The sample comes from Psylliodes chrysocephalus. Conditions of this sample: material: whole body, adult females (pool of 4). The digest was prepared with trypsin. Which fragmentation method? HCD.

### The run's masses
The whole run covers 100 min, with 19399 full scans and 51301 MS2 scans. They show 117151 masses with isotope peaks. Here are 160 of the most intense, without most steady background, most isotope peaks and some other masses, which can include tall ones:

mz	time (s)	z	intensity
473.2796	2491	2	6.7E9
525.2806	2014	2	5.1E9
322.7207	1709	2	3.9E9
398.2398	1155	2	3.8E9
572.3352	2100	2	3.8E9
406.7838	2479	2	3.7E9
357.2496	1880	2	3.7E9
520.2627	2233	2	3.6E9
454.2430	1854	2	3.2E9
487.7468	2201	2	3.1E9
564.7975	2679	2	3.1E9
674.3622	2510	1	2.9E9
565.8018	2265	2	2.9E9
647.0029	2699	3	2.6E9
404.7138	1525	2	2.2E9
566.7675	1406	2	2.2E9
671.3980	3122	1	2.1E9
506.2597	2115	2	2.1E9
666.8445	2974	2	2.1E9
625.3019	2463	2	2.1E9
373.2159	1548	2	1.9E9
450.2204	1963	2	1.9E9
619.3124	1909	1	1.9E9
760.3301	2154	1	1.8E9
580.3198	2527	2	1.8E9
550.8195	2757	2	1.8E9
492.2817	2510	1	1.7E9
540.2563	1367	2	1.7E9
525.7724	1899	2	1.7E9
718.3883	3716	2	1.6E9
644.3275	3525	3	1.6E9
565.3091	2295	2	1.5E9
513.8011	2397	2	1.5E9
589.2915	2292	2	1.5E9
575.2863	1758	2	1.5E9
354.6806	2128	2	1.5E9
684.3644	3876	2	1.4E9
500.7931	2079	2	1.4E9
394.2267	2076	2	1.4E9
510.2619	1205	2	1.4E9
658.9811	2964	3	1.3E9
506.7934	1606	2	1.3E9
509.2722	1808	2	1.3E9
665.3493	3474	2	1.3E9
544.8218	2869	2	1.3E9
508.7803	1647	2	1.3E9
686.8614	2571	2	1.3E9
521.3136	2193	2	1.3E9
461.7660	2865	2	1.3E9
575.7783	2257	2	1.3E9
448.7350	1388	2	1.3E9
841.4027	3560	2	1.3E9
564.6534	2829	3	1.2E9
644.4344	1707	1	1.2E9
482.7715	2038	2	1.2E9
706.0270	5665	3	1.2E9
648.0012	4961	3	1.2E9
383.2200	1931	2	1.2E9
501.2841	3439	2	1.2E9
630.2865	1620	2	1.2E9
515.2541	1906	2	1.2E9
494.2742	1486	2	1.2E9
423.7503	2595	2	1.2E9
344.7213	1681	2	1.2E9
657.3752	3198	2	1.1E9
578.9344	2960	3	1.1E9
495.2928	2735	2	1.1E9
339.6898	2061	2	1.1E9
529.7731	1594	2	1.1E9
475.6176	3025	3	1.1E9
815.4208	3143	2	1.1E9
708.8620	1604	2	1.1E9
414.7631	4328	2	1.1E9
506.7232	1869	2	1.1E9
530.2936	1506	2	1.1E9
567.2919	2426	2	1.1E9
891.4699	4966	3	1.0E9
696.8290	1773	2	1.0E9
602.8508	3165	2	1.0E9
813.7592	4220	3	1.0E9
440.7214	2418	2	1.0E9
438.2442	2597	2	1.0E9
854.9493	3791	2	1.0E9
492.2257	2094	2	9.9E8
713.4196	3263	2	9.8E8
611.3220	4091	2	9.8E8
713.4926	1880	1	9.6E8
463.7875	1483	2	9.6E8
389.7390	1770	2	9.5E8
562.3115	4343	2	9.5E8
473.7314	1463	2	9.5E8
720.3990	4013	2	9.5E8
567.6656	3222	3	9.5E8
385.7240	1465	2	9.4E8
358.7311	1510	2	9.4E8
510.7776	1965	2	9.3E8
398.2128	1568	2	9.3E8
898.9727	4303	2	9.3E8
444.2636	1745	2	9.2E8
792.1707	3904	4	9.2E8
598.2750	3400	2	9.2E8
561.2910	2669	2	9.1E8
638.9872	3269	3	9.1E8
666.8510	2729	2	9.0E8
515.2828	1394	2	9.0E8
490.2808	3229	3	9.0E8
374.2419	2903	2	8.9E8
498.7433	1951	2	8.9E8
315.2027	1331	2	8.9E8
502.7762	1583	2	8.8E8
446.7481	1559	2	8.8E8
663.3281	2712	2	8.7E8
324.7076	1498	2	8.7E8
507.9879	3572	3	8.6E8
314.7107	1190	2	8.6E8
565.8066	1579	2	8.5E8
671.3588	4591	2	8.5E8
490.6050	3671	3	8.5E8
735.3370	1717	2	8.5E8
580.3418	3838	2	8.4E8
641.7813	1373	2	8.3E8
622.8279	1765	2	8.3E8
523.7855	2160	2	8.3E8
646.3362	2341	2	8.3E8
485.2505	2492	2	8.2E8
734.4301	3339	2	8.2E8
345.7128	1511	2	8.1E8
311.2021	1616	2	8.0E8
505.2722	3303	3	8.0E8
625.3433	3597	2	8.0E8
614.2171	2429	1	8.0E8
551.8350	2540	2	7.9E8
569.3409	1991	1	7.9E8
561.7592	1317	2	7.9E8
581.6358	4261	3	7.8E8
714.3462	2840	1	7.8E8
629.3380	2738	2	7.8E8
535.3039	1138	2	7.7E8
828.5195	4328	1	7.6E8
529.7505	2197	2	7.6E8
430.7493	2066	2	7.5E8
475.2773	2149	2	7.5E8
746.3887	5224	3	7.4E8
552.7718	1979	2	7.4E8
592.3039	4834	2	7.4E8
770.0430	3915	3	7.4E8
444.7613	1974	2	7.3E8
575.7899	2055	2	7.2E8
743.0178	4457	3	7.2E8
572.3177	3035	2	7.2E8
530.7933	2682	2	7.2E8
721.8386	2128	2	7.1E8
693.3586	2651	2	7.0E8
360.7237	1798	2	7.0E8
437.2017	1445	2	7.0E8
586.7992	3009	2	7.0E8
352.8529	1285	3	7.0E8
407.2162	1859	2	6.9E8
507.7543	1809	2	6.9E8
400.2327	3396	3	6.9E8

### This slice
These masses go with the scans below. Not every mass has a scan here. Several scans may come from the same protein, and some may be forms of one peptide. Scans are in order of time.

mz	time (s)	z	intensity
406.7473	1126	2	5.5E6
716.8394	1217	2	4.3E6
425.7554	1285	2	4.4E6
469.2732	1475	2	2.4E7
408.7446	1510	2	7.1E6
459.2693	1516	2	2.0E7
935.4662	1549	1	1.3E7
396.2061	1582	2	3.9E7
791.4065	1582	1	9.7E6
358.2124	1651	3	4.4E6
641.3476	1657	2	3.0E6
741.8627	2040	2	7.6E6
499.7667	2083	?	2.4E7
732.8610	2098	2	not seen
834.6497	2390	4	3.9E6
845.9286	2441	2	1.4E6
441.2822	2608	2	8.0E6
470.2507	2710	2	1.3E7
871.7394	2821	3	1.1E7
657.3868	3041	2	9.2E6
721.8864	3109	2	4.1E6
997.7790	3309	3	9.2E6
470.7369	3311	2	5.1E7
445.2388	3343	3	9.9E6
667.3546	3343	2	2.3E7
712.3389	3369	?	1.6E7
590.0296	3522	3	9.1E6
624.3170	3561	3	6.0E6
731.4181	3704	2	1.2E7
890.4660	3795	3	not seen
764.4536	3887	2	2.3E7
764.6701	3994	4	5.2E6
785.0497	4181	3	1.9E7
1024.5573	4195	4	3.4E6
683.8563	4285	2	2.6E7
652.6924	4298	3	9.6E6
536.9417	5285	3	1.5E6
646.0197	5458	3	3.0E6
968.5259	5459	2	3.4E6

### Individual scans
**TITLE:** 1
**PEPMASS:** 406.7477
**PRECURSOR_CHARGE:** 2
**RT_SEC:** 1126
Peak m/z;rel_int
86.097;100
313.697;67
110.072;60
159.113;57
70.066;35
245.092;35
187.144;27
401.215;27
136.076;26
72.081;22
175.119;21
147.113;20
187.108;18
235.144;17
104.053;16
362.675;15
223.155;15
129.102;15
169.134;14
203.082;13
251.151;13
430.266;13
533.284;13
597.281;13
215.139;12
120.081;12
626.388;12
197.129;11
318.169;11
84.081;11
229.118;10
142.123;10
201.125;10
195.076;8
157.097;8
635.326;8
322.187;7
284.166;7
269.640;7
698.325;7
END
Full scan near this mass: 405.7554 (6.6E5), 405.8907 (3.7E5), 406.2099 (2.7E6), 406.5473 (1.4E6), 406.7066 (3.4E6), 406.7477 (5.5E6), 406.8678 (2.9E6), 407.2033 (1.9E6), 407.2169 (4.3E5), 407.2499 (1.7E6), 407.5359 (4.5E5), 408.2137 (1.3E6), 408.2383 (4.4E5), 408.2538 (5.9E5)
Peptide call: SVPVSPVK
Reliability: 0.55
Lower-ranked matches: anything else [0.45]
Marked peaks: y1 (147.113); y4 (430.266); y6 (626.388); y6++ (313.697); b2 (187.108); y1-H2O (129.102); a2 (159.113); immonium P (70.066); immonium V (72.081); immonium K-NH3 (84.081)

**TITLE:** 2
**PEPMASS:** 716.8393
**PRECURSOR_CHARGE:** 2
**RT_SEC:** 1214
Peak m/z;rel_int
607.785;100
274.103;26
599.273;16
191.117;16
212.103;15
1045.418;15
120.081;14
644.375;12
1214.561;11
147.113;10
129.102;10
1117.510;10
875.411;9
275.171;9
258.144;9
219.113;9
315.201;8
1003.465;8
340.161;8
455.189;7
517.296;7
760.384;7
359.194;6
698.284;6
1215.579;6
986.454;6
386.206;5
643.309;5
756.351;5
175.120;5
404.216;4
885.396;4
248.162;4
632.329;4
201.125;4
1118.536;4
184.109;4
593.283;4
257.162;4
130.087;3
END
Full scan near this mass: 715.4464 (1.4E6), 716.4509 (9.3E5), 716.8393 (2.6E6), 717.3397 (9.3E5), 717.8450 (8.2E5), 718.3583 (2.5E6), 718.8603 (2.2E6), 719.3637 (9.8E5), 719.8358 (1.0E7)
Peptide call: FAPNQDQDLEQK
Reliability: 0.99
Lower-ranked matches: nothing close
Marked peaks: y1 (147.113); y2 (275.171); y3 (404.216); y4 (517.296); y5 (632.329); y6 (760.384); y7 (875.411); y8 (1003.465); y9 (1117.510); y10 (1214.561); y10++ (607.785); y11++ (643.309); b2 (219.113); y1-H2O (129.102); y1-NH3 (130.087); y2-H2O (257.162); y2-NH3 (258.144); y3-H2O (386.206); y10-NH3++ (599.273); a2 (191.117); internal PN-CO (184.109); internal PN (212.103); internal PNQ (340.161); internal PNQD (455.189); immonium F (120.081)

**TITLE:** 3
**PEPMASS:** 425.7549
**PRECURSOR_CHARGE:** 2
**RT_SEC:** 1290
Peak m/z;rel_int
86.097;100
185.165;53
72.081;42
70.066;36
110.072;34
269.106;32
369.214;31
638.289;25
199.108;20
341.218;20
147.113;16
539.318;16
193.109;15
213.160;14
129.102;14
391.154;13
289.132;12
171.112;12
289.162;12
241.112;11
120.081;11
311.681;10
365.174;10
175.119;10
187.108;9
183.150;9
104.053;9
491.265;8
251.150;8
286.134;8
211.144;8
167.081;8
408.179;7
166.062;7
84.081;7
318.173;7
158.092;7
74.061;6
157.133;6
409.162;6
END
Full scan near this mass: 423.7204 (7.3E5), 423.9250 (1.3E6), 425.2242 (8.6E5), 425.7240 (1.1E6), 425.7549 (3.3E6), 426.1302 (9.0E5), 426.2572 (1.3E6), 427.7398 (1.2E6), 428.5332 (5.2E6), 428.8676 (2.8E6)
Peptide call: LPTPTPPK
Reliability: 0.99
Lower-ranked matches: nothing close
Marked peaks: y1 (147.113); y3 (341.218); y5 (539.318); y7++ (369.214); b2 (211.144); y1-H2O (129.102); y6-H2O++ (311.681); a2 (183.150); immonium P (70.066); immonium T (74.061); immonium K-NH3 (84.081); immonium L/I (86.097)

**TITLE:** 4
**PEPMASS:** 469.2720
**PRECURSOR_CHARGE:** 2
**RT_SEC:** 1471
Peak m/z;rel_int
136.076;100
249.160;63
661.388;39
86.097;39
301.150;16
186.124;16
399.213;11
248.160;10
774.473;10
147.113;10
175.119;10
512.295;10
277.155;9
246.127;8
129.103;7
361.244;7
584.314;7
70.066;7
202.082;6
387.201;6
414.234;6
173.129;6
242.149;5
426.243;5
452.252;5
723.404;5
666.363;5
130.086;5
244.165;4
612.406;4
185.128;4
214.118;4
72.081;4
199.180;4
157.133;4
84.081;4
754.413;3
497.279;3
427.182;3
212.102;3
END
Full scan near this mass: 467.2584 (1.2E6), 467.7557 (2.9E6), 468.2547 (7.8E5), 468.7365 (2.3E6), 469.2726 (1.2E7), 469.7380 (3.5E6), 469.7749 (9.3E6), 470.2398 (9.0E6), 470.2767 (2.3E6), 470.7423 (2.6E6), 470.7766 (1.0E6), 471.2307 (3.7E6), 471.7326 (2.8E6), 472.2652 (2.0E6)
Peptide call: YLSNVITK
Reliability: 0.98
Lower-ranked matches: nothing close
Marked peaks: y1 (147.113); y2 (248.160); y3 (361.244); y6 (661.388); y7 (774.473); b2 (277.155); y1-H2O (129.103); y1-NH3 (130.086); a2 (249.160); internal NV-CO (186.124); internal SN (202.082); internal NV (214.118); internal SNV (301.150); internal LSNV (414.234); immonium V (72.081); immonium K-NH3 (84.081); immonium L/I (86.097); immonium Y (136.076)

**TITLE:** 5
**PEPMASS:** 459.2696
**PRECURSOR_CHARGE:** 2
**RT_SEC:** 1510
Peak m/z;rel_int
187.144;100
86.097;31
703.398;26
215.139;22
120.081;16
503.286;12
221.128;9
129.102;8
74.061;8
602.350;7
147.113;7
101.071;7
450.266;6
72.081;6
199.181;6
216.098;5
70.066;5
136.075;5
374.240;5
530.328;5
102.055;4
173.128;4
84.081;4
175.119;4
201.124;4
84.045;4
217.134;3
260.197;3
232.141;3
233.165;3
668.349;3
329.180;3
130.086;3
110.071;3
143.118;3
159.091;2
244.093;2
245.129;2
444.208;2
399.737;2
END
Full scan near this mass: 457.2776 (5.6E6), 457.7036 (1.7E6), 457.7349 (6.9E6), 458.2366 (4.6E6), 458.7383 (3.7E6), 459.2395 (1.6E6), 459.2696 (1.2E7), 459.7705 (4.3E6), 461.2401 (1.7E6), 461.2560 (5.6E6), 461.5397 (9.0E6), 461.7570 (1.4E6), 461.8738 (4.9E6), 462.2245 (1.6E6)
Peptide call: TLTVENLK
Reliability: 0.99
Lower-ranked matches: nothing close
Marked peaks: y1 (147.113); y2 (260.197); y3 (374.240); y4 (503.286); y5 (602.350); y6 (703.398); b2 (215.139); y1-H2O (129.102); y1-NH3 (130.086); y7-H2O++ (399.737); a1 (74.061); a2 (187.144); precursor-H2O++ (450.266); internal TV-CO (173.128); internal TV (201.124); internal EN-CO (216.098); internal EN (244.093); internal TVEN (444.208); immonium V (72.081); immonium E-H2O (84.045); immonium K-NH3 (84.081); immonium L/I (86.097); immonium E (102.055)

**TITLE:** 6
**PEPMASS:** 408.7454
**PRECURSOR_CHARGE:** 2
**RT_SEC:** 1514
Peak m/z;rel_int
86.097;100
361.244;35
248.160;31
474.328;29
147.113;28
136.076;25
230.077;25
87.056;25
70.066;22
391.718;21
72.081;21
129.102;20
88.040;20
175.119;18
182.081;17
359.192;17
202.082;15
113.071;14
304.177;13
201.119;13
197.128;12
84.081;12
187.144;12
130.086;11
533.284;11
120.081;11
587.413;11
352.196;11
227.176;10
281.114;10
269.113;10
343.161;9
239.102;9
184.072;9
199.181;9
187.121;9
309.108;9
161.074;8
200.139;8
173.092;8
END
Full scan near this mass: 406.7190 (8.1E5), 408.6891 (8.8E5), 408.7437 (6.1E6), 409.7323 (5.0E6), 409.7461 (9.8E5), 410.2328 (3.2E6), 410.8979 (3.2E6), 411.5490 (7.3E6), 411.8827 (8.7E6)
Peptide call: NDLILTK
Reliability: 0.99
Lower-ranked matches: nothing close
Marked peaks: y1 (147.113); y2 (248.160); y3 (361.244); y4 (474.328); y5 (587.413); b2 (230.077); b3 (343.161); y1-H2O (129.102); y1-NH3 (130.086); a1 (87.056); a2 (202.082); internal LI-CO (199.181); internal LI (227.176); immonium K-NH3 (84.081); immonium L/I (86.097); immonium D (88.040)

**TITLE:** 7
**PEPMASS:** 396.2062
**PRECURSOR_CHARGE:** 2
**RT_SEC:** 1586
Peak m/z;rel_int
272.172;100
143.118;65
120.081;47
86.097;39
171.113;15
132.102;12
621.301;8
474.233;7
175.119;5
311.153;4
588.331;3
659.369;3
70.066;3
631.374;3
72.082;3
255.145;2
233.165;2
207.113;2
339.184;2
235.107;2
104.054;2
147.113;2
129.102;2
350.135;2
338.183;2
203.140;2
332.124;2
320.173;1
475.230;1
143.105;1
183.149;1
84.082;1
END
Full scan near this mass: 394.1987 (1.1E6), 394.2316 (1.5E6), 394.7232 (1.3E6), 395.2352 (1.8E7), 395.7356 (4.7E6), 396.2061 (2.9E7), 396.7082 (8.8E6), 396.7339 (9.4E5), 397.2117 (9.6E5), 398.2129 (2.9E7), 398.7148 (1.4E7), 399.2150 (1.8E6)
Peptide call: GLFSDPR
Reliability: 0.90
Lower-ranked matches: nothing close
Marked peaks: y1 (175.119); y2 (272.172); y4 (474.233); y5 (621.301); y5++ (311.153); b2 (171.113); y2-NH3 (255.145); a2 (143.118); internal FS-CO (207.113); internal FS (235.107); internal FSD-H2O (332.124); internal FSD (350.135); immonium P (70.066); immonium L/I (86.097); immonium F (120.081)

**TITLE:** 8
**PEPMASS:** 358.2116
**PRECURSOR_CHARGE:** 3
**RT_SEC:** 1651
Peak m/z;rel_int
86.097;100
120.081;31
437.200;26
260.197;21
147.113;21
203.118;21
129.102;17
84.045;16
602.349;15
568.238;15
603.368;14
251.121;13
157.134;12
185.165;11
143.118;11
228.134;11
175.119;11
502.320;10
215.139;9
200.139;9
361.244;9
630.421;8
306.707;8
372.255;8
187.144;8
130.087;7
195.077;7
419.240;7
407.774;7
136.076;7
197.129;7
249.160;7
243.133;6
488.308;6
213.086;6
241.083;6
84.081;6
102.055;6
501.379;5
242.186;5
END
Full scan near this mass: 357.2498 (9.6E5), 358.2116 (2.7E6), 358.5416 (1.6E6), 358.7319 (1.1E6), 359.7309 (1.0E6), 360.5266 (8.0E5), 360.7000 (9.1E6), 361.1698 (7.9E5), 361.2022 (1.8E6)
Peptide call: EEALELLKK
Reliability: 0.90
Lower-ranked matches: EEALELKLK [0.05]
Marked peaks, assuming the first: y1 (147.113); y4 (501.379); y5 (630.421); y6++ (372.255); y7++ (407.774); y1-H2O (129.102); y1-NH3 (130.087); y5-H2O++ (306.707); b2-H2O (241.083); a1 (102.055); immonium E-H2O (84.045); immonium K-NH3 (84.081); immonium L/I (86.097)

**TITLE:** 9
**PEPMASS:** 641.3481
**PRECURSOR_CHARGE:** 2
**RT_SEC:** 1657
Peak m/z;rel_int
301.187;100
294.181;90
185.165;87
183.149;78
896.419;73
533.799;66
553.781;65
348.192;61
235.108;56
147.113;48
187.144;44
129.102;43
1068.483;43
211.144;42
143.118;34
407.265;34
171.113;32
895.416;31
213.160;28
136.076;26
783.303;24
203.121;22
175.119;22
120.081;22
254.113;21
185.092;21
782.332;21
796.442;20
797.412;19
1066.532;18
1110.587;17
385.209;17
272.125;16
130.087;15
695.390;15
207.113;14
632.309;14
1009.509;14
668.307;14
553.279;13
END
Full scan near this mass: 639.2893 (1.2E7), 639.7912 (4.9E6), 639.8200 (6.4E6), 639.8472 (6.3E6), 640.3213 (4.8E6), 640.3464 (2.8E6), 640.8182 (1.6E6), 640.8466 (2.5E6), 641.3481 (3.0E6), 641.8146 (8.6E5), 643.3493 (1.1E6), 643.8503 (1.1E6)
Peptide call: VDPSVNSAPIPGK at M+1
Reliability: 0.60
Lower-ranked matches: anything else [0.40]
Marked peaks: y1 (147.113); y3 (301.187); y11++ (533.799); y1-H2O (129.102); y1-NH3 (130.087)

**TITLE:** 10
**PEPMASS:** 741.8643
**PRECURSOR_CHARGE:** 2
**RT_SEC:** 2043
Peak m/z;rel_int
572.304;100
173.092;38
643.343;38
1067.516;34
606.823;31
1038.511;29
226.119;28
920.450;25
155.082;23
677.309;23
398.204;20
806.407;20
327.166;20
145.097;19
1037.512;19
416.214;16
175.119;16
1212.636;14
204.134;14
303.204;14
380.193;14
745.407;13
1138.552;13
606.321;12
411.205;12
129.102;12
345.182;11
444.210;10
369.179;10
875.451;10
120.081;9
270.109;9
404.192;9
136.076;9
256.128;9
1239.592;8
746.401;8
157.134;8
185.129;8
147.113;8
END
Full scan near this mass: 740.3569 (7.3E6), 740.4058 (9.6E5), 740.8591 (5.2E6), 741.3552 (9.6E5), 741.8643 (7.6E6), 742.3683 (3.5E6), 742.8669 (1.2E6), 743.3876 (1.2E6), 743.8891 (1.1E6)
Peptide call: ATATAFNYAPGDVGK
Reliability: 0.99
Lower-ranked matches: nothing close
Marked peaks: y1 (147.113); y2 (204.134); y3 (303.204); y6 (572.304); y7 (643.343); y8 (806.407); y9 (920.450); y10 (1067.516); y11 (1138.552); y12 (1239.592); b2 (173.092); b4 (345.182); b5 (416.214); y1-H2O (129.102); b2-H2O (155.082); b3-H2O (226.119); b4-H2O (327.166); b5-H2O (398.204); a2 (145.097); internal PGD (270.109); internal PGDV (369.179); immonium F (120.081); immonium Y (136.076)

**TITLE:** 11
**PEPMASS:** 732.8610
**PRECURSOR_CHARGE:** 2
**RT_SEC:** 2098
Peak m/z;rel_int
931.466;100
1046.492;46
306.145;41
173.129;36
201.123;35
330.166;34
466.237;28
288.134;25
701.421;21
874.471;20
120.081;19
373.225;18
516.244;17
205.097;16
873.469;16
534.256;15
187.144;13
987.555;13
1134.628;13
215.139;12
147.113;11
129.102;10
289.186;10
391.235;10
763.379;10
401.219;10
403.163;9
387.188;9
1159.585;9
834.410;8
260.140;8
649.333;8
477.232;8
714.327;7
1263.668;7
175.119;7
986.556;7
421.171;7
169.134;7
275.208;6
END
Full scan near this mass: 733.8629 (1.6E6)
Peptide call: FGTIDPANSC(cam)IAAK
Reliability: 0.99
Lower-ranked matches: nothing close
Marked peaks: y1 (147.113); y3 (289.186); y6 (649.333); y7 (763.379); y8 (834.410); y9 (931.466); y9++ (466.237); y10 (1046.492); y11 (1159.585); b2 (205.097); b3 (306.145); b5 (534.256); y1-H2O (129.102); y2-NH3 (201.123); b3-H2O (288.134); b4-H2O (401.219); b5-H2O (516.244); internal TI-CO (187.144); internal TI (215.139); internal GTID (387.188); immonium F (120.081)
Another precursor seems to contribute: SLEFLGDPETVKK, 2+, precursor 731.89. Ions: y2 (275.208); b3 (330.166); b4 (477.232); y6 (701.421); y8 (873.469); y9 (986.556)

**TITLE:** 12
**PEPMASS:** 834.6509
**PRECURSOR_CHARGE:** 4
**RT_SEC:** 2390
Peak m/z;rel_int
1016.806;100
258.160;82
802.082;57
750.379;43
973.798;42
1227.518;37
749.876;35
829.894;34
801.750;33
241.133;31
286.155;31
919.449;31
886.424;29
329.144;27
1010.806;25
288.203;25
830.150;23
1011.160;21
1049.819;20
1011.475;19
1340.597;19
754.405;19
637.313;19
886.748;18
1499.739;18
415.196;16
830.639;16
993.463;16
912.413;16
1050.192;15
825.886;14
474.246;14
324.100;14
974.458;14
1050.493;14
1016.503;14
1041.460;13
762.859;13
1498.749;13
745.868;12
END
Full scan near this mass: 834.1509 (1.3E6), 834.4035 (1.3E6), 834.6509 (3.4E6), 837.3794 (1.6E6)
Peptide call: WVEYVDQQHEHFVHPTVIENAHYMAPR at M+3
Reliability: 0.60
Lower-ranked matches: anything else [0.40]
Marked peaks: y4 (474.246); y5 (637.313); y13 (1498.749); y13++ (749.876); b2 (286.155); b3 (415.196); a2 (258.160); y13++ iso1 (750.379)

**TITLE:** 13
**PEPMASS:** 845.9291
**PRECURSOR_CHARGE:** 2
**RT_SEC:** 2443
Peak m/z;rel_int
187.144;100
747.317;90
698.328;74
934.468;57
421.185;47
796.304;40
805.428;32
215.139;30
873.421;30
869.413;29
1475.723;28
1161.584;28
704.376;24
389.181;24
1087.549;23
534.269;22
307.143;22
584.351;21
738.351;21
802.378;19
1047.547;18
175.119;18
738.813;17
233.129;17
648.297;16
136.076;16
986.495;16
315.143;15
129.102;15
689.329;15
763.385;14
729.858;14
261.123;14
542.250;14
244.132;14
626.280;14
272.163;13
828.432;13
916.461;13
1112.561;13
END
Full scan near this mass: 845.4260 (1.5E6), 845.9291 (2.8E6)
Peptide call: TIGEQNIETGLINC(cam)K at M+1
Reliability: 0.99
Lower-ranked matches: nothing close
Marked peaks: y2 (307.143); y3 (421.185); y4 (534.269); y6 (704.376); y7 (805.428); y8 (934.468); y9 (1047.547); y10 (1161.584); y13 (1475.723); y13++ (738.351); b2 (215.139); b3 (272.163); b9 (986.495); y1-H2O (129.102); y8-H2O (916.461); y13-NH3++ (729.858); b6-NH3 (626.280); a2 (187.144)

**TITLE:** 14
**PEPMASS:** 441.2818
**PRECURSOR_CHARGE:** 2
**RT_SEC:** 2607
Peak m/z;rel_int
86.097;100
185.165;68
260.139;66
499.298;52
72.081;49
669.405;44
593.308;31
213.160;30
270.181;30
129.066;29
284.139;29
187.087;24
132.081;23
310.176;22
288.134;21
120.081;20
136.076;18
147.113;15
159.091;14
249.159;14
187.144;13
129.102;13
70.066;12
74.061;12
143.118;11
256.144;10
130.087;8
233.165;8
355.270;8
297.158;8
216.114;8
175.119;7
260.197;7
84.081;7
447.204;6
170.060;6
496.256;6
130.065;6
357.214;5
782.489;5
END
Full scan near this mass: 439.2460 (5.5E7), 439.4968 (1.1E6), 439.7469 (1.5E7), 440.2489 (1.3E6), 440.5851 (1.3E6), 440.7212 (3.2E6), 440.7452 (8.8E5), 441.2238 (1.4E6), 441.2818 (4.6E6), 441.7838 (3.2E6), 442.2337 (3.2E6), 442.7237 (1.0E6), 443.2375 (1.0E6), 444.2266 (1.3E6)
Peptide call: VLGIPNLR
Reliability: 0.99
Lower-ranked matches: nothing close
Marked peaks: y1 (175.119); y4 (499.298); y6 (669.405); y7 (782.489); b2 (213.160); b3 (270.181); a2 (185.165); immonium P (70.066); immonium V (72.081); immonium L/I (86.097)

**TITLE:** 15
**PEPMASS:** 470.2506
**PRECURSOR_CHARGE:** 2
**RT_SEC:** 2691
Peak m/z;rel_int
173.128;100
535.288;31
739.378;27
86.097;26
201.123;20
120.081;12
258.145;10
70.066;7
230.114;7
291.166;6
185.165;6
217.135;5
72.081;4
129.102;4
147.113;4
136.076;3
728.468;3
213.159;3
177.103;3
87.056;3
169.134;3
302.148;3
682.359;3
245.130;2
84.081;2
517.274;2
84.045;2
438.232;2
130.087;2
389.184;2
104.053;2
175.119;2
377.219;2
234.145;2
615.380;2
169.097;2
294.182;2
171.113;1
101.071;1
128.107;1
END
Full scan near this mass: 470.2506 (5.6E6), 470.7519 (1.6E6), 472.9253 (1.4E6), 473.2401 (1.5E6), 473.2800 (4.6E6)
Peptide call: SLGFPFGSK
Reliability: 0.99
Lower-ranked matches: nothing close
Marked peaks: y1 (147.113); y2 (234.145); y3 (291.166); y4 (438.232); y5 (535.288); y6 (682.359); y7 (739.378); b2 (201.123); b3 (258.145); y1-H2O (129.102); y1-NH3 (130.087); y5-H2O (517.274); a2 (173.128); internal LG (171.113); internal FP-CO (217.135); internal FP (245.130); internal GFP (302.148); internal PFGS (389.184); immonium P (70.066); immonium K-NH3 (84.081); immonium L/I (86.097); immonium F (120.081)

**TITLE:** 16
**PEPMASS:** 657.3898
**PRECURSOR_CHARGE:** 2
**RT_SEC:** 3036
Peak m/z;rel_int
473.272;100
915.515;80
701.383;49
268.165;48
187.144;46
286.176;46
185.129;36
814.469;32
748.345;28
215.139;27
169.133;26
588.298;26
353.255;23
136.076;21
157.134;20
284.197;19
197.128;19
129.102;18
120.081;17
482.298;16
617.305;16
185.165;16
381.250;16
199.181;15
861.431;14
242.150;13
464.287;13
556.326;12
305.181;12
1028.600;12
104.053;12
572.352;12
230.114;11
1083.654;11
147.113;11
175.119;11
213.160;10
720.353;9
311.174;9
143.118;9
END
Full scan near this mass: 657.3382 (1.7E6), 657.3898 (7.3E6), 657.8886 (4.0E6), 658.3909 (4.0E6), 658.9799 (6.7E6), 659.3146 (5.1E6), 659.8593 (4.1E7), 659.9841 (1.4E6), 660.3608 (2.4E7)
Peptide call: LATITIIDPATGK
Reliability: 0.99
Lower-ranked matches: nothing close
Marked peaks: y1 (147.113); y3 (305.181); y5 (473.272); y6 (588.298); y7 (701.383); y8 (814.469); y9 (915.515); y10 (1028.600); b2 (185.129); b3 (286.176); y1-H2O (129.102); y11-H2O++ (556.326); b3-H2O (268.165); b4-H2O (381.250); b5-H2O (482.298); a2 (157.134); internal TI-CO (187.144); internal TI-H2O (197.128); internal TI (215.139); internal ATG (230.114)

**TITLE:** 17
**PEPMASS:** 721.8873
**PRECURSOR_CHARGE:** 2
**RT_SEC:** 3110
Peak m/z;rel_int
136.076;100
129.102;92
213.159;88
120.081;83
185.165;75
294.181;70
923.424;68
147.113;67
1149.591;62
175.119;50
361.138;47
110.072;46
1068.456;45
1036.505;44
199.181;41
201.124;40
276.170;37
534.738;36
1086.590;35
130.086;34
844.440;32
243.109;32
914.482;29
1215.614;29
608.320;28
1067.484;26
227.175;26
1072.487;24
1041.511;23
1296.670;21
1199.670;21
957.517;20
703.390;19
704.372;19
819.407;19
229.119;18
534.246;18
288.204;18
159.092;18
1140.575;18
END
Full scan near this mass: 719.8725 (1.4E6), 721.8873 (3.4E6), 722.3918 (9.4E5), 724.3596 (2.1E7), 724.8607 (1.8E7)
Peptide call: (pyro)-QGIREPSGDLLFK
Reliability: 0.80
Lower-ranked matches: anything else [0.20]
Marked peaks: y1 (147.113); y2 (294.181); b9 (923.424); b10 (1036.505); b11 (1149.591); b12 (1296.670); y1-H2O (129.102); y1-NH3 (130.086); y2-H2O (276.170); immonium F (120.081)

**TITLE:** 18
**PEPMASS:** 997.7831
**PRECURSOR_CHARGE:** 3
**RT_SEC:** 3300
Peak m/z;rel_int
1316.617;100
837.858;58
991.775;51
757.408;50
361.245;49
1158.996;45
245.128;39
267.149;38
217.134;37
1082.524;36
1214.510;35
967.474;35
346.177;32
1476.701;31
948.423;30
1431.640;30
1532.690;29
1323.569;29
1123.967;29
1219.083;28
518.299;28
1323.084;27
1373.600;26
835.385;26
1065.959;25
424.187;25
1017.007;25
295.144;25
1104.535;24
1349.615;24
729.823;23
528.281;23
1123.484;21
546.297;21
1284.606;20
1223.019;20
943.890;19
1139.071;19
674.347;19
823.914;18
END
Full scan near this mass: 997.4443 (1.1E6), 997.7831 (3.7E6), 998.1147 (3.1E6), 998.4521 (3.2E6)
Peptide call: FPTSLQADGSDAMHTDPDYSC(cam)AYVTIK at M+1
Reliability: 0.90
Lower-ranked matches: nothing close
Marked peaks: y3 (361.245); y9 (1104.535); y11 (1316.617); y12 (1431.640); y13 (1532.690); y14++ (835.385); y19++ (1065.959); y20++ (1123.484); y21++ (1158.996); y22++ (1223.019); y24++ (1323.084); y25++ (1373.600); y26+++ (948.423); b2 (245.128); b3 (346.177); b5 (546.297); b6 (674.347); b14++ (729.823); b16++ (837.858); b18++ (943.890); y22-NH3++ (1214.510); b5-H2O (528.281); a2 (217.134); a5 (518.299); precursor-NH3+++ (991.775)

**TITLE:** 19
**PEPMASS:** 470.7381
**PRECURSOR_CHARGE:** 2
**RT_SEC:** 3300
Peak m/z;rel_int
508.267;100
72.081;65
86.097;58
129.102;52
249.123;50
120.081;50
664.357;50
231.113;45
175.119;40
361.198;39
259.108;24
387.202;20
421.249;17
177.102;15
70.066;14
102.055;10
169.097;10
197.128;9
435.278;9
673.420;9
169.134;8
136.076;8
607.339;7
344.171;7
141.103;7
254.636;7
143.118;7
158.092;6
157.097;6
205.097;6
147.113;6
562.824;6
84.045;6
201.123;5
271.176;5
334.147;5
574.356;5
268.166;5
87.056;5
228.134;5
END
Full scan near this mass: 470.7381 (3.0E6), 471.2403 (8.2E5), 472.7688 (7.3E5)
Peptide call: EFGVFWR
Reliability: 0.99
Lower-ranked matches: nothing close
Marked peaks: y1 (175.119); y2 (361.198); y3 (508.267); y4 (607.339); y5 (664.357); y1-NH3 (158.092); y2-NH3 (344.171); b2-H2O (259.108); a1 (102.055); a2 (249.123); internal GV-CO (129.102); internal GV (157.097); internal FG-CO (177.102); internal FG (205.097); immonium V (72.081); immonium E-H2O (84.045); immonium F (120.081)

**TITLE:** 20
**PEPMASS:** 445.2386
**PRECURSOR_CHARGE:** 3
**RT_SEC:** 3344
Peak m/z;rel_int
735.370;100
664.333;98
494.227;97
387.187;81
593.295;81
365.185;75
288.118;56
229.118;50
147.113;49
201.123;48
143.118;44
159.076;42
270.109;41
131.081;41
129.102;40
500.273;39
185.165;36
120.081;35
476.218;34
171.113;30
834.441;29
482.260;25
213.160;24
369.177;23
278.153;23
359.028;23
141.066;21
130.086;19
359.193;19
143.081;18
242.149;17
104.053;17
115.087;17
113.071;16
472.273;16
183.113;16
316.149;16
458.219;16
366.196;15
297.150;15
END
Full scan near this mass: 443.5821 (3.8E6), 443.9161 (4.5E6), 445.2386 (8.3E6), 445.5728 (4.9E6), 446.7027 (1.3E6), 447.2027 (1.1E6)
Peptide call: GTEVIVAAVESMK
Reliability: 0.99
Lower-ranked matches: nothing close
Marked peaks: y1 (147.113); y2 (278.153); y3 (365.185); y4 (494.227); y5 (593.295); y5++ (297.150); y6 (664.333); y7 (735.370); y8 (834.441); b2 (159.076); b3 (288.118); b4 (387.187); b5 (500.273); y1-H2O (129.102); y1-NH3 (130.086); y4-H2O (476.218); b2-H2O (141.066); b3-H2O (270.109); b4-H2O (369.177); b5-H2O (482.260); a2 (131.081); a4 (359.193); a5 (472.273); internal AA-CO (115.087); internal AA (143.081); internal VA-CO (143.118); internal VA (171.113); internal VI-CO (185.165); internal EV-CO (201.123); internal VI (213.160); internal EV (229.118); internal VAA (242.149); internal VES (316.149); immonium M (104.053)

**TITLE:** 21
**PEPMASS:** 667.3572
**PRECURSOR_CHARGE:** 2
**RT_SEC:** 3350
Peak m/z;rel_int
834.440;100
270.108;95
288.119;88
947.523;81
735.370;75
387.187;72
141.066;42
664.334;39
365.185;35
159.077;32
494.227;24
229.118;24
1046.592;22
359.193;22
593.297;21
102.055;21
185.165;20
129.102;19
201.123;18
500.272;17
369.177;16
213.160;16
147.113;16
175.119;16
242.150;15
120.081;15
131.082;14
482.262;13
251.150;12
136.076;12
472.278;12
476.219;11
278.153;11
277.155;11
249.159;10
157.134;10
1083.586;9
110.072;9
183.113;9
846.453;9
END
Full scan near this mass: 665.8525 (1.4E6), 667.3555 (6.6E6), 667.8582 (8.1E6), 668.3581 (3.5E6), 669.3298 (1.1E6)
Same neutral mass as scan 20, in a different charge state and at about the same time. The peaks in common include that scan's y1, y2, y3, y4, y5, y6, y7 and y8.
Peptide call: GTEVIVAAVESMK
Reliability: 0.99
Lower-ranked matches: nothing close
Marked peaks: y1 (147.113); y2 (278.153); y3 (365.185); y4 (494.227); y5 (593.297); y6 (664.334); y7 (735.370); y8 (834.440); y9 (947.523); y10 (1046.592); b2 (159.077); b3 (288.119); b4 (387.187); b5 (500.272); y1-H2O (129.102); y4-H2O (476.219); b2-H2O (141.066); b3-H2O (270.108); b4-H2O (369.177); b5-H2O (482.262); a2 (131.082); a4 (359.193); a5 (472.278); internal VI-CO (185.165); internal EV-CO (201.123); internal VI (213.160); internal EV (229.118); internal VAA (242.150); immonium E (102.055)

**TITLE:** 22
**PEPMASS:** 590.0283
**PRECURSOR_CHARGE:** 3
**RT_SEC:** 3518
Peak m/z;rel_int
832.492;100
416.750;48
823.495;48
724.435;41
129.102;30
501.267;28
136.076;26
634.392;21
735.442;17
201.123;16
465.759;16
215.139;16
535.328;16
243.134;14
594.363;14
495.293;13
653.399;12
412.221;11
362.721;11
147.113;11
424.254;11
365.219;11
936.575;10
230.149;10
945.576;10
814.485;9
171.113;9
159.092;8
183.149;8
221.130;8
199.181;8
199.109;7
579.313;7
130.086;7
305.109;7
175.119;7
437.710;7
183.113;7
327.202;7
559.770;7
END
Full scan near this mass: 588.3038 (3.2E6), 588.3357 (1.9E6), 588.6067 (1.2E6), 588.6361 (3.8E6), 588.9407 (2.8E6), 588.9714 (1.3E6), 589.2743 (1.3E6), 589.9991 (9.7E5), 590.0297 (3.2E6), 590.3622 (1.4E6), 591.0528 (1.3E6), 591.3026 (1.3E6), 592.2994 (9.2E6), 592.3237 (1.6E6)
Peptide call: TKPIGGVAVLPTVGLFAK
Reliability: 0.99
Lower-ranked matches: nothing close
Marked peaks: y1 (147.113); y3 (365.219); y3++ (183.113); y5 (535.328); y6 (634.392); y7 (735.442); y8 (832.492); y8++ (416.750); y9 (945.576); b2 (230.149); b3 (327.202); b7 (653.399); b8 (724.435); b8++ (362.721); b9 (823.495); y1-H2O (129.102); y1-NH3 (130.086); y2-NH3 (201.123); y8-H2O (814.485); internal IG (171.113); internal PT (199.109); internal PIGGV (424.254); internal PIGGVA (495.293)

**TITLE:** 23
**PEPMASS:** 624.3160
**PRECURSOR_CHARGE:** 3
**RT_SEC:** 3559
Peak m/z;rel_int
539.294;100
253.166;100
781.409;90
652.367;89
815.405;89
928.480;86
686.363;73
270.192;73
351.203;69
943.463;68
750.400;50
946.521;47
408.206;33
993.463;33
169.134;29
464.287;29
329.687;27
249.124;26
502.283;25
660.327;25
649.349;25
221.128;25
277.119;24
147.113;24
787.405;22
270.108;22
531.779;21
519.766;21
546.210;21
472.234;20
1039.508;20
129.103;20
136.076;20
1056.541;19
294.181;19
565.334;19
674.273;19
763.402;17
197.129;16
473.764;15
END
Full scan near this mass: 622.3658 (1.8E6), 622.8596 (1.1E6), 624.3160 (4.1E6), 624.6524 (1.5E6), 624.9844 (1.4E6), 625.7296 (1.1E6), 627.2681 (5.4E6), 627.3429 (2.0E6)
Peptide call: IRPGDFEQFESTIGFK
Reliability: 0.99
Lower-ranked matches: nothing close
Marked peaks: y1 (147.113); y2 (294.181); y3 (351.203); y4 (464.287); y5 (565.334); y6 (652.367); y7 (781.409); y8 (928.480); y9 (1056.541); b2 (270.192); b5 (539.294); b6 (686.363); b7 (815.405); b7++ (408.206); b8 (943.463); b8++ (472.234); y1-H2O (129.103); y7-H2O (763.402); y9-NH3 (1039.508); y9-H2O++ (519.766); b2-NH3 (253.166); a7 (787.405); internal FE-CO (249.124); internal PGD (270.108); internal FE (277.119); internal PGDFEQ (674.273)

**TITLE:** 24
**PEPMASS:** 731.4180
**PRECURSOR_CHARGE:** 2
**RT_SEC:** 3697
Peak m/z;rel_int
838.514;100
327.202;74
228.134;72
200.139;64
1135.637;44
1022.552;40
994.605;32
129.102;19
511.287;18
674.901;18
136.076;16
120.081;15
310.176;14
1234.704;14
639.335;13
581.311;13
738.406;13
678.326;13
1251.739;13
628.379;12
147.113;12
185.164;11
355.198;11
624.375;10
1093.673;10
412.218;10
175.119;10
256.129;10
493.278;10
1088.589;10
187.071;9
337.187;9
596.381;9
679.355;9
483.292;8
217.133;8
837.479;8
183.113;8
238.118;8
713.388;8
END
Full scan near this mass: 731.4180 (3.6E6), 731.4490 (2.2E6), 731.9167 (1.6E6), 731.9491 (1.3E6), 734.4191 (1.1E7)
Peptide call: NLVIGQVVTDIYK
Reliability: 0.99
Lower-ranked matches: nothing close
Marked peaks: y1 (147.113); y2 (310.176); y5 (639.335); y6 (738.406); y7 (837.479); y9 (1022.552); y10 (1135.637); y11 (1234.704); b2 (228.134); b3 (327.202); y1-H2O (129.102); a2 (200.139); immonium Y (136.076)
Another precursor seems to contribute: IPGTVGVPLPGVSIR, 2+, precursor 731.44. Ions: y1 (175.119); b7 (624.375); y6 (628.379); y8 (838.514); y10 (994.605); y11 (1093.673); y13 (1251.739)

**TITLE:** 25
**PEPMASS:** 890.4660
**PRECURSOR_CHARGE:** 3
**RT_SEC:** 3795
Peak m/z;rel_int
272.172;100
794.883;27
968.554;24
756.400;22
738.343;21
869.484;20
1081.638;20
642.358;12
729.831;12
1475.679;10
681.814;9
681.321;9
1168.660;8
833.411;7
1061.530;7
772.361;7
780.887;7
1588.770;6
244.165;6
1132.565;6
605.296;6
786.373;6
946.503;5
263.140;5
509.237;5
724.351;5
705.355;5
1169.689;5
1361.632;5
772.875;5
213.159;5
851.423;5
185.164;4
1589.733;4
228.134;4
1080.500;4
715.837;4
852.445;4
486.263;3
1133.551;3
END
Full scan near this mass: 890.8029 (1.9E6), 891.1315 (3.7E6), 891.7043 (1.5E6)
Peptide call: IEEHPVQLDANDNIIVLNGVVDPR
Reliability: 0.99
Lower-ranked matches: nothing close
Marked peaks: y2 (272.172); y4 (486.263); y6 (642.358); y7 (756.400); y8 (869.484); y9 (968.554); y10 (1081.638); b4 (509.237); b6 (705.355); b7 (833.411); b8 (946.503); b9 (1061.530); b10 (1132.565); b12 (1361.632); b12++ (681.321); b13 (1475.679); b13++ (738.343); b14 (1588.770); b14++ (794.883); b15++ (851.423); b13-NH3++ (729.831); b14-NH3++ (786.373); internal IV-CO (185.164); internal IV (213.159); internal VQ (228.134)

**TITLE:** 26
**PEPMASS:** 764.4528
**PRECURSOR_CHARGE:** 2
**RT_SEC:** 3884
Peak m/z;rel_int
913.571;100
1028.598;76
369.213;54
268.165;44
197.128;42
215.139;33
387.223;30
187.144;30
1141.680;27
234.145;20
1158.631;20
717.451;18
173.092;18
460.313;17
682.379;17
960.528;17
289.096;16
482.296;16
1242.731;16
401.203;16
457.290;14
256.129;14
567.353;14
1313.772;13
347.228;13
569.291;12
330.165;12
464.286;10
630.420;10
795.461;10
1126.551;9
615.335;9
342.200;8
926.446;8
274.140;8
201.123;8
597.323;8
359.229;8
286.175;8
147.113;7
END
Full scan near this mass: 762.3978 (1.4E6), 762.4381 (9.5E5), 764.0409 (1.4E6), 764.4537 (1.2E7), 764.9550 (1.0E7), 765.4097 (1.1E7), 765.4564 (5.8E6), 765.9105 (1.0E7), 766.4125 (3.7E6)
Peptide call: LTATIDPVSGIIISK
Reliability: 0.99
Lower-ranked matches: nothing close
Marked peaks: y1 (147.113); y2 (234.145); y3 (347.228); y4 (460.313); y6 (630.420); y7 (717.451); y7++ (359.229); y9 (913.571); y9++ (457.290); y10 (1028.598); y11 (1141.680); y12 (1242.731); y13 (1313.772); b2 (215.139); b3 (286.175); b4 (387.223); b6 (615.335); b2-H2O (197.128); b3-H2O (268.165); b4-H2O (369.213); b5-H2O (482.296); b6-H2O (597.323); a2 (187.144); internal TA (173.092); internal IS (201.123); internal TAT-H2O (256.129); internal TAT (274.140); internal TID (330.165); internal ATID (401.203); internal PVSGII (567.353)

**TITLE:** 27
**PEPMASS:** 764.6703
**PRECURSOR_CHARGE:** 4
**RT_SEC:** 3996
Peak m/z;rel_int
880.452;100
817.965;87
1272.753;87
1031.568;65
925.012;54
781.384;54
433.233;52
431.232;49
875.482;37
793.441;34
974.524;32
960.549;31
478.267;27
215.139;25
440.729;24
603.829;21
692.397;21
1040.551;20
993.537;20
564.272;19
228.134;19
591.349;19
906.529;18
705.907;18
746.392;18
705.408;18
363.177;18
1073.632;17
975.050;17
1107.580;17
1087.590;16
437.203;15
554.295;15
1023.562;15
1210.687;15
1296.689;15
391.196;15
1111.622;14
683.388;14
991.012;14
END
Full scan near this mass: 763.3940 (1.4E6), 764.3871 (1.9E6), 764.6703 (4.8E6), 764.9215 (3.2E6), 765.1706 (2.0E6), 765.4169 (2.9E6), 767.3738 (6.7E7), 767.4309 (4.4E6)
Peptide call: IDHSLSQVINVVDPQHPAVVITTITTTR at M+1
Reliability: 0.99
Lower-ranked matches: nothing close
Marked peaks: y4 (478.267); y5 (591.349); y6 (692.397); y7 (793.441); y8 (906.529); y12 (1272.753); y13++ (705.408); y15++ (817.965); y16++ (875.482); y17++ (925.012); y19++ (1031.568); b7 (781.384); b7++ (391.196); b8 (880.452); b8++ (440.729); b9 (993.537); b10 (1107.580); b10++ (554.295); b11++ (603.829); internal IT (215.139); internal QV (228.134); internal PQH (363.177); y13++ iso1 (705.907)

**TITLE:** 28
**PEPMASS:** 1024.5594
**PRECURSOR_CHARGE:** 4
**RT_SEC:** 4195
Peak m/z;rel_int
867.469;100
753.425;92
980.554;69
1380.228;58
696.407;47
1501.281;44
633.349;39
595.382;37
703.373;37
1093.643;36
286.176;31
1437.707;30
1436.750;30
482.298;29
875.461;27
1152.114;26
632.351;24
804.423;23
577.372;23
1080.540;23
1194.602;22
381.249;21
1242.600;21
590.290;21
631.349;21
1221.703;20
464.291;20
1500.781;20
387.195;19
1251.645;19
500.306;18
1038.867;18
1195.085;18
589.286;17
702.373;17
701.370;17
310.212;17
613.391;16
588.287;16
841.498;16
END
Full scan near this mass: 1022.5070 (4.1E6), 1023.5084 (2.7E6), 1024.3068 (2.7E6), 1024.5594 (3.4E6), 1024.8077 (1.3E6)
Peptide call: LATITIIDPATGKQETVQGHIDPSSGQIQILNGPVIDPR at M+2
Reliability: 0.90
Lower-ranked matches: nothing close
Marked peaks: y3 (387.195); y6 (696.407); y7 (753.425); y8 (867.469); y9 (980.554); y10 (1093.643); y11 (1221.703); b3 (286.176); b5 (500.306); b6 (613.391); b8 (841.498); b22++ (1152.114); b27++ (1380.228); b28++ (1436.750); b29++ (1500.781); b4-H2O (381.249); b5-H2O (482.298); b6-H2O (595.382); internal PVI (310.212); b29++ iso1 (1501.281)

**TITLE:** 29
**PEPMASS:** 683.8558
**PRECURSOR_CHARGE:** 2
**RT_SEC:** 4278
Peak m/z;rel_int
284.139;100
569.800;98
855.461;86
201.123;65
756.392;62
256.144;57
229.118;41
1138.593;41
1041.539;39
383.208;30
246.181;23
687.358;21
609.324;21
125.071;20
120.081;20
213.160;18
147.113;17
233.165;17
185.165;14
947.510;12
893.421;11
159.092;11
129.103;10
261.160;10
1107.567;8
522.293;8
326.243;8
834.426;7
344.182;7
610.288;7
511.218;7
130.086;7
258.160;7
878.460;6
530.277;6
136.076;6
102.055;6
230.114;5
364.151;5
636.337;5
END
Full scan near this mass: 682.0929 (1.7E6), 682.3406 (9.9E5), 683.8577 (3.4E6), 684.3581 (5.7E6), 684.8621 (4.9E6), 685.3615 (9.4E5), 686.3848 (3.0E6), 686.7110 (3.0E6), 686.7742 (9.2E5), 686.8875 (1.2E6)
Peptide call: VEPWVFSFEVK
Reliability: 0.99
Lower-ranked matches: nothing close
Marked peaks: y1 (147.113); y2 (246.181); y4 (522.293); y5 (609.324); y6 (756.392); y7 (855.461); y8 (1041.539); y9 (1138.593); y9++ (569.800); b2 (229.118); y1-H2O (129.103); y1-NH3 (130.086); a2 (201.123); internal PW-CO (256.144); internal PW (284.139); internal SFE (364.151); internal PWV (383.208); internal FSFE (511.218); internal PWVF (530.277); immonium E (102.055); immonium F (120.081); immonium W (159.092)

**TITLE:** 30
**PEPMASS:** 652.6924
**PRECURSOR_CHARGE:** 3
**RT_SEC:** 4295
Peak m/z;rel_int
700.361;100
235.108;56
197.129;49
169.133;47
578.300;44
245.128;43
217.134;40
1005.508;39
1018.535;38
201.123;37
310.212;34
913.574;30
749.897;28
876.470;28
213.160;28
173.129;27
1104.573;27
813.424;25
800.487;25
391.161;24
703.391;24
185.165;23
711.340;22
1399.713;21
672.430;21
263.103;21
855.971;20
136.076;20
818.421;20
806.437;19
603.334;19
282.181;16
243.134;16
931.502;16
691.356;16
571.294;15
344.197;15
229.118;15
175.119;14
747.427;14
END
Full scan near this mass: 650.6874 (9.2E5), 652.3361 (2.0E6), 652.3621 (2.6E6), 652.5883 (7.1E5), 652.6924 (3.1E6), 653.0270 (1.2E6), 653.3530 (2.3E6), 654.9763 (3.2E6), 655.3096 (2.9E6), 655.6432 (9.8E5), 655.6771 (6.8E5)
Peptide call: FPVLVPFHSLDQGMLVR at M+1
Reliability: 0.99
Lower-ranked matches: nothing close
Marked peaks: y1 (175.119); y6 (703.391); y7 (818.421); y8 (931.502); y9 (1018.535); y10++ (578.300); y12 (1399.713); y12++ (700.361); y13++ (749.897); y14++ (806.437); y15++ (855.971); y16+++ (603.334); b2 (245.128); b3 (344.197); y12-H2O++ (691.356); a2 (217.134); internal PV-CO (169.133); internal SL-CO (173.129); internal VL-CO (185.165); internal PV (197.129); internal SL (201.123); internal VL (213.160); internal LD (229.118); internal PVL (310.212)

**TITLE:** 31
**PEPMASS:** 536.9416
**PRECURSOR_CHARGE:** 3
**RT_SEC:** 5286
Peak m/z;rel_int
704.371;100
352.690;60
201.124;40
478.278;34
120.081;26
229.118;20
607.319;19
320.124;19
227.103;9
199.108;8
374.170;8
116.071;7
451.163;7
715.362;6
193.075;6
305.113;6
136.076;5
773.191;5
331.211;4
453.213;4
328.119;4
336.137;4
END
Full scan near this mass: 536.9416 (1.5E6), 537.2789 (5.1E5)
Peptide call: DLIDFGMIPEFVGR
Reliability: 0.90
Lower-ranked matches: nothing close
Marked peaks: y3 (331.211); y4 (478.278); y5 (607.319); y6 (704.371); y6++ (352.690); b2 (229.118); a2 (201.124); internal PE-CO (199.108); internal PE (227.103); internal DFG (320.124); internal FGM (336.137); internal PEF (374.170); internal DFGM (451.163); immonium F (120.081)

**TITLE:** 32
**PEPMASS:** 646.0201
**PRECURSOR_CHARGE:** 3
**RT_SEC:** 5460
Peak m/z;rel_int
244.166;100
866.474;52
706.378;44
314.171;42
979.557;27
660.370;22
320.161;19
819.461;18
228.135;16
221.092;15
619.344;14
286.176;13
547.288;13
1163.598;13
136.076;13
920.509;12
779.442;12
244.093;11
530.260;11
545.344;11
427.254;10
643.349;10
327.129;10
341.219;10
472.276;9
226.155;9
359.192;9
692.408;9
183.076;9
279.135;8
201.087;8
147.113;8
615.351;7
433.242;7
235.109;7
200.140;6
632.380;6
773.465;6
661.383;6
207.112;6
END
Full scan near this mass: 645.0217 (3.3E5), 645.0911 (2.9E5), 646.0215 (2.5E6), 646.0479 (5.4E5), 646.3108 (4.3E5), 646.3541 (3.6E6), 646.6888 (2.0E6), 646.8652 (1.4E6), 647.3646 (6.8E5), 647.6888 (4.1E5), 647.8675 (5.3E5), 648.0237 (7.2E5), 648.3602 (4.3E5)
Peptide call: YGVINLINETLSFIDPK
Reliability: 0.99
Lower-ranked matches: nothing close
Marked peaks: y1 (147.113); y2 (244.166); y3 (359.192); y4 (472.276); y5 (619.344); y6 (706.378); y7 (819.461); y8 (920.509); y10 (1163.598); b2 (221.092); b3 (320.161); b4 (433.242); b5 (547.288); b6 (660.370); y2-H2O (226.155); b5-NH3 (530.260); b6-NH3 (643.349); a6 (632.380); internal IN-CO (200.140); internal SF-CO (207.112); internal IN (228.135); internal SF (235.109); internal NE (244.093); internal INL (341.219); immonium Y (136.076)

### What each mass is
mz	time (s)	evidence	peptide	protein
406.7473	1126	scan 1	SVPVSPVK (uncertain)	Moesin/ezrin/radixin homolog 1 (A0A9P0D1A4), if the peptide is right
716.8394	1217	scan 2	FAPNQDQDLEQK	Moesin/ezrin/radixin homolog 1 (A0A9P0D1A4)
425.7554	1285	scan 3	LPTPTPPK	Moesin/ezrin/radixin homolog 1 (A0A9P0D1A4)
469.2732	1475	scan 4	YLSNVITK	Mitochondrial enolase superfamily member 1 (A0A9P0G2T3)
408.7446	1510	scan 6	NDLILTK	Moesin/ezrin/radixin homolog 1 (A0A9P0D1A4)
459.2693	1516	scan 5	TLTVENLK	Mitochondrial enolase superfamily member 1 (A0A9P0G2T3)
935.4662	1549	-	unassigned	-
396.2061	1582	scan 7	GLFSDPR	Mitochondrial enolase superfamily member 1 (A0A9P0G2T3)
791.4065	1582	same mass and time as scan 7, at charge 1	GLFSDPR	Mitochondrial enolase superfamily member 1 (A0A9P0G2T3)
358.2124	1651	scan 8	EEALELLKK	Mitochondrial enolase superfamily member 1 (A0A9P0G2T3)
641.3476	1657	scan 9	VDPSVNSAPIPGK at M+1 (uncertain)	Moesin/ezrin/radixin homolog 1 (A0A9P0D1A4), if the peptide is right
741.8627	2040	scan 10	ATATAFNYAPGDVGK	Moesin/ezrin/radixin homolog 1 (A0A9P0D1A4)
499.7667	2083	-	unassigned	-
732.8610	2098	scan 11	FGTIDPANSC(cam)IAAK	Moesin/ezrin/radixin homolog 1 (A0A9P0D1A4)
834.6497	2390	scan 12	WVEYVDQQHEHFVHPTVIENAHYMAPR at M+3 (uncertain)	Mitochondrial enolase superfamily member 1 (A0A9P0G2T3), if the peptide is right
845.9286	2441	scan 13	TIGEQNIETGLINC(cam)K at M+1	Moesin/ezrin/radixin homolog 1 (A0A9P0D1A4)
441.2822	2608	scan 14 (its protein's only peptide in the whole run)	VLGIPNLR	DnaJ homolog subfamily C member 2 (A0A9P0GLQ2) (rests on one peptide)
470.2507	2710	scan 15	SLGFPFGSK	Moesin/ezrin/radixin homolog 1 (A0A9P0D1A4)
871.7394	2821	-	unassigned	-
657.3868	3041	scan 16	LATITIIDPATGK	Moesin/ezrin/radixin homolog 1 (A0A9P0D1A4)
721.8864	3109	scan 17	(pyro)-QGIREPSGDLLFK (uncertain)	Moesin/ezrin/radixin homolog 1 (A0A9P0D1A4), if the peptide is right
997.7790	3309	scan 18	FPTSLQADGSDAMHTDPDYSC(cam)AYVTIK at M+1	Mitochondrial enolase superfamily member 1 (A0A9P0G2T3)
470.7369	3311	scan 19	EFGVFWR	Mitochondrial enolase superfamily member 1 (A0A9P0G2T3)
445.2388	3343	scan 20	GTEVIVAAVESMK	Mitochondrial enolase superfamily member 1 (A0A9P0G2T3)
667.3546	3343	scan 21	GTEVIVAAVESMK	Mitochondrial enolase superfamily member 1 (A0A9P0G2T3)
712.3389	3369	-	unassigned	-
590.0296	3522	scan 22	TKPIGGVAVLPTVGLFAK	Moesin/ezrin/radixin homolog 1 (A0A9P0D1A4)
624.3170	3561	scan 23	IRPGDFEQFESTIGFK	Moesin/ezrin/radixin homolog 1 (A0A9P0D1A4)
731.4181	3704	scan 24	NLVIGQVVTDIYK	Mitochondrial enolase superfamily member 1 (A0A9P0G2T3)
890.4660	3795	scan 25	IEEHPVQLDANDNIIVLNGVVDPR	Moesin/ezrin/radixin homolog 1 (A0A9P0D1A4)
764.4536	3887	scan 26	LTATIDPVSGIIISK	Moesin/ezrin/radixin homolog 1 (A0A9P0D1A4)
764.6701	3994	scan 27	IDHSLSQVINVVDPQHPAVVITTITTTR at M+1	Moesin/ezrin/radixin homolog 1 (A0A9P0D1A4)
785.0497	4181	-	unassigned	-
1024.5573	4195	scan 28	LATITIIDPATGKQETVQGHIDPSSGQIQILNGPVIDPR at M+2	Moesin/ezrin/radixin homolog 1 (A0A9P0D1A4)
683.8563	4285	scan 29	VEPWVFSFEVK	Moesin/ezrin/radixin homolog 1 (A0A9P0D1A4)
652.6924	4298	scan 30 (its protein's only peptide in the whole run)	FPVLVPFHSLDQGMLVR at M+1	ClpX-type ZB domain-containing protein (A0A9P0CI10) (rests on one peptide)
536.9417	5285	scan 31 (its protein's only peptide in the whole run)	DLIDFGMIPEFVGR	ClpX-type ZB domain-containing protein (A0A9P0CI10) (rests on one peptide)
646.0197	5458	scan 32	YGVINLINETLSFIDPK	Moesin/ezrin/radixin homolog 1 (A0A9P0D1A4)
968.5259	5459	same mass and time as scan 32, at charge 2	YGVINLINETLSFIDPK	Moesin/ezrin/radixin homolog 1 (A0A9P0D1A4)

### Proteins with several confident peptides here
- Scans 2, 3, 6, 10, 11, 13, 15, 16, 22, 23, 25, 26, 27, 28, 29 and 32: 16 peptides of Moesin/ezrin/radixin homolog 1 (PSYICH_LOCUS12471, A0A9P0D1A4). These scans cover residues 97-107, 175-186, 271-286, 416-433, 478-486, 567-581, 655-669, 790-803, 890-896, 917-940, 1002-1018, 1090-1097, 1150-1188, 1254-1268 and 1316-1343 of its 2639 residues. Scans 1, 9 and 17 may belong here too.
- Scans 4, 5, 7, 8, 18, 19, 20, 21 and 24: 8 peptides of Mitochondrial enolase superfamily member 1 (PSYICH_LOCUS1405, A0A9P0G2T3). These scans cover residues 100-107, 118-144, 161-193, 254-270 and 541-547 of its 551 residues. Scan 12 may belong here too.
- Scans 30 and 31: 2 peptides of ClpX-type ZB domain-containing protein (PSYICH_LOCUS1480, A0A9P0CI10). These scans cover residues 446-476 of its 587 residues.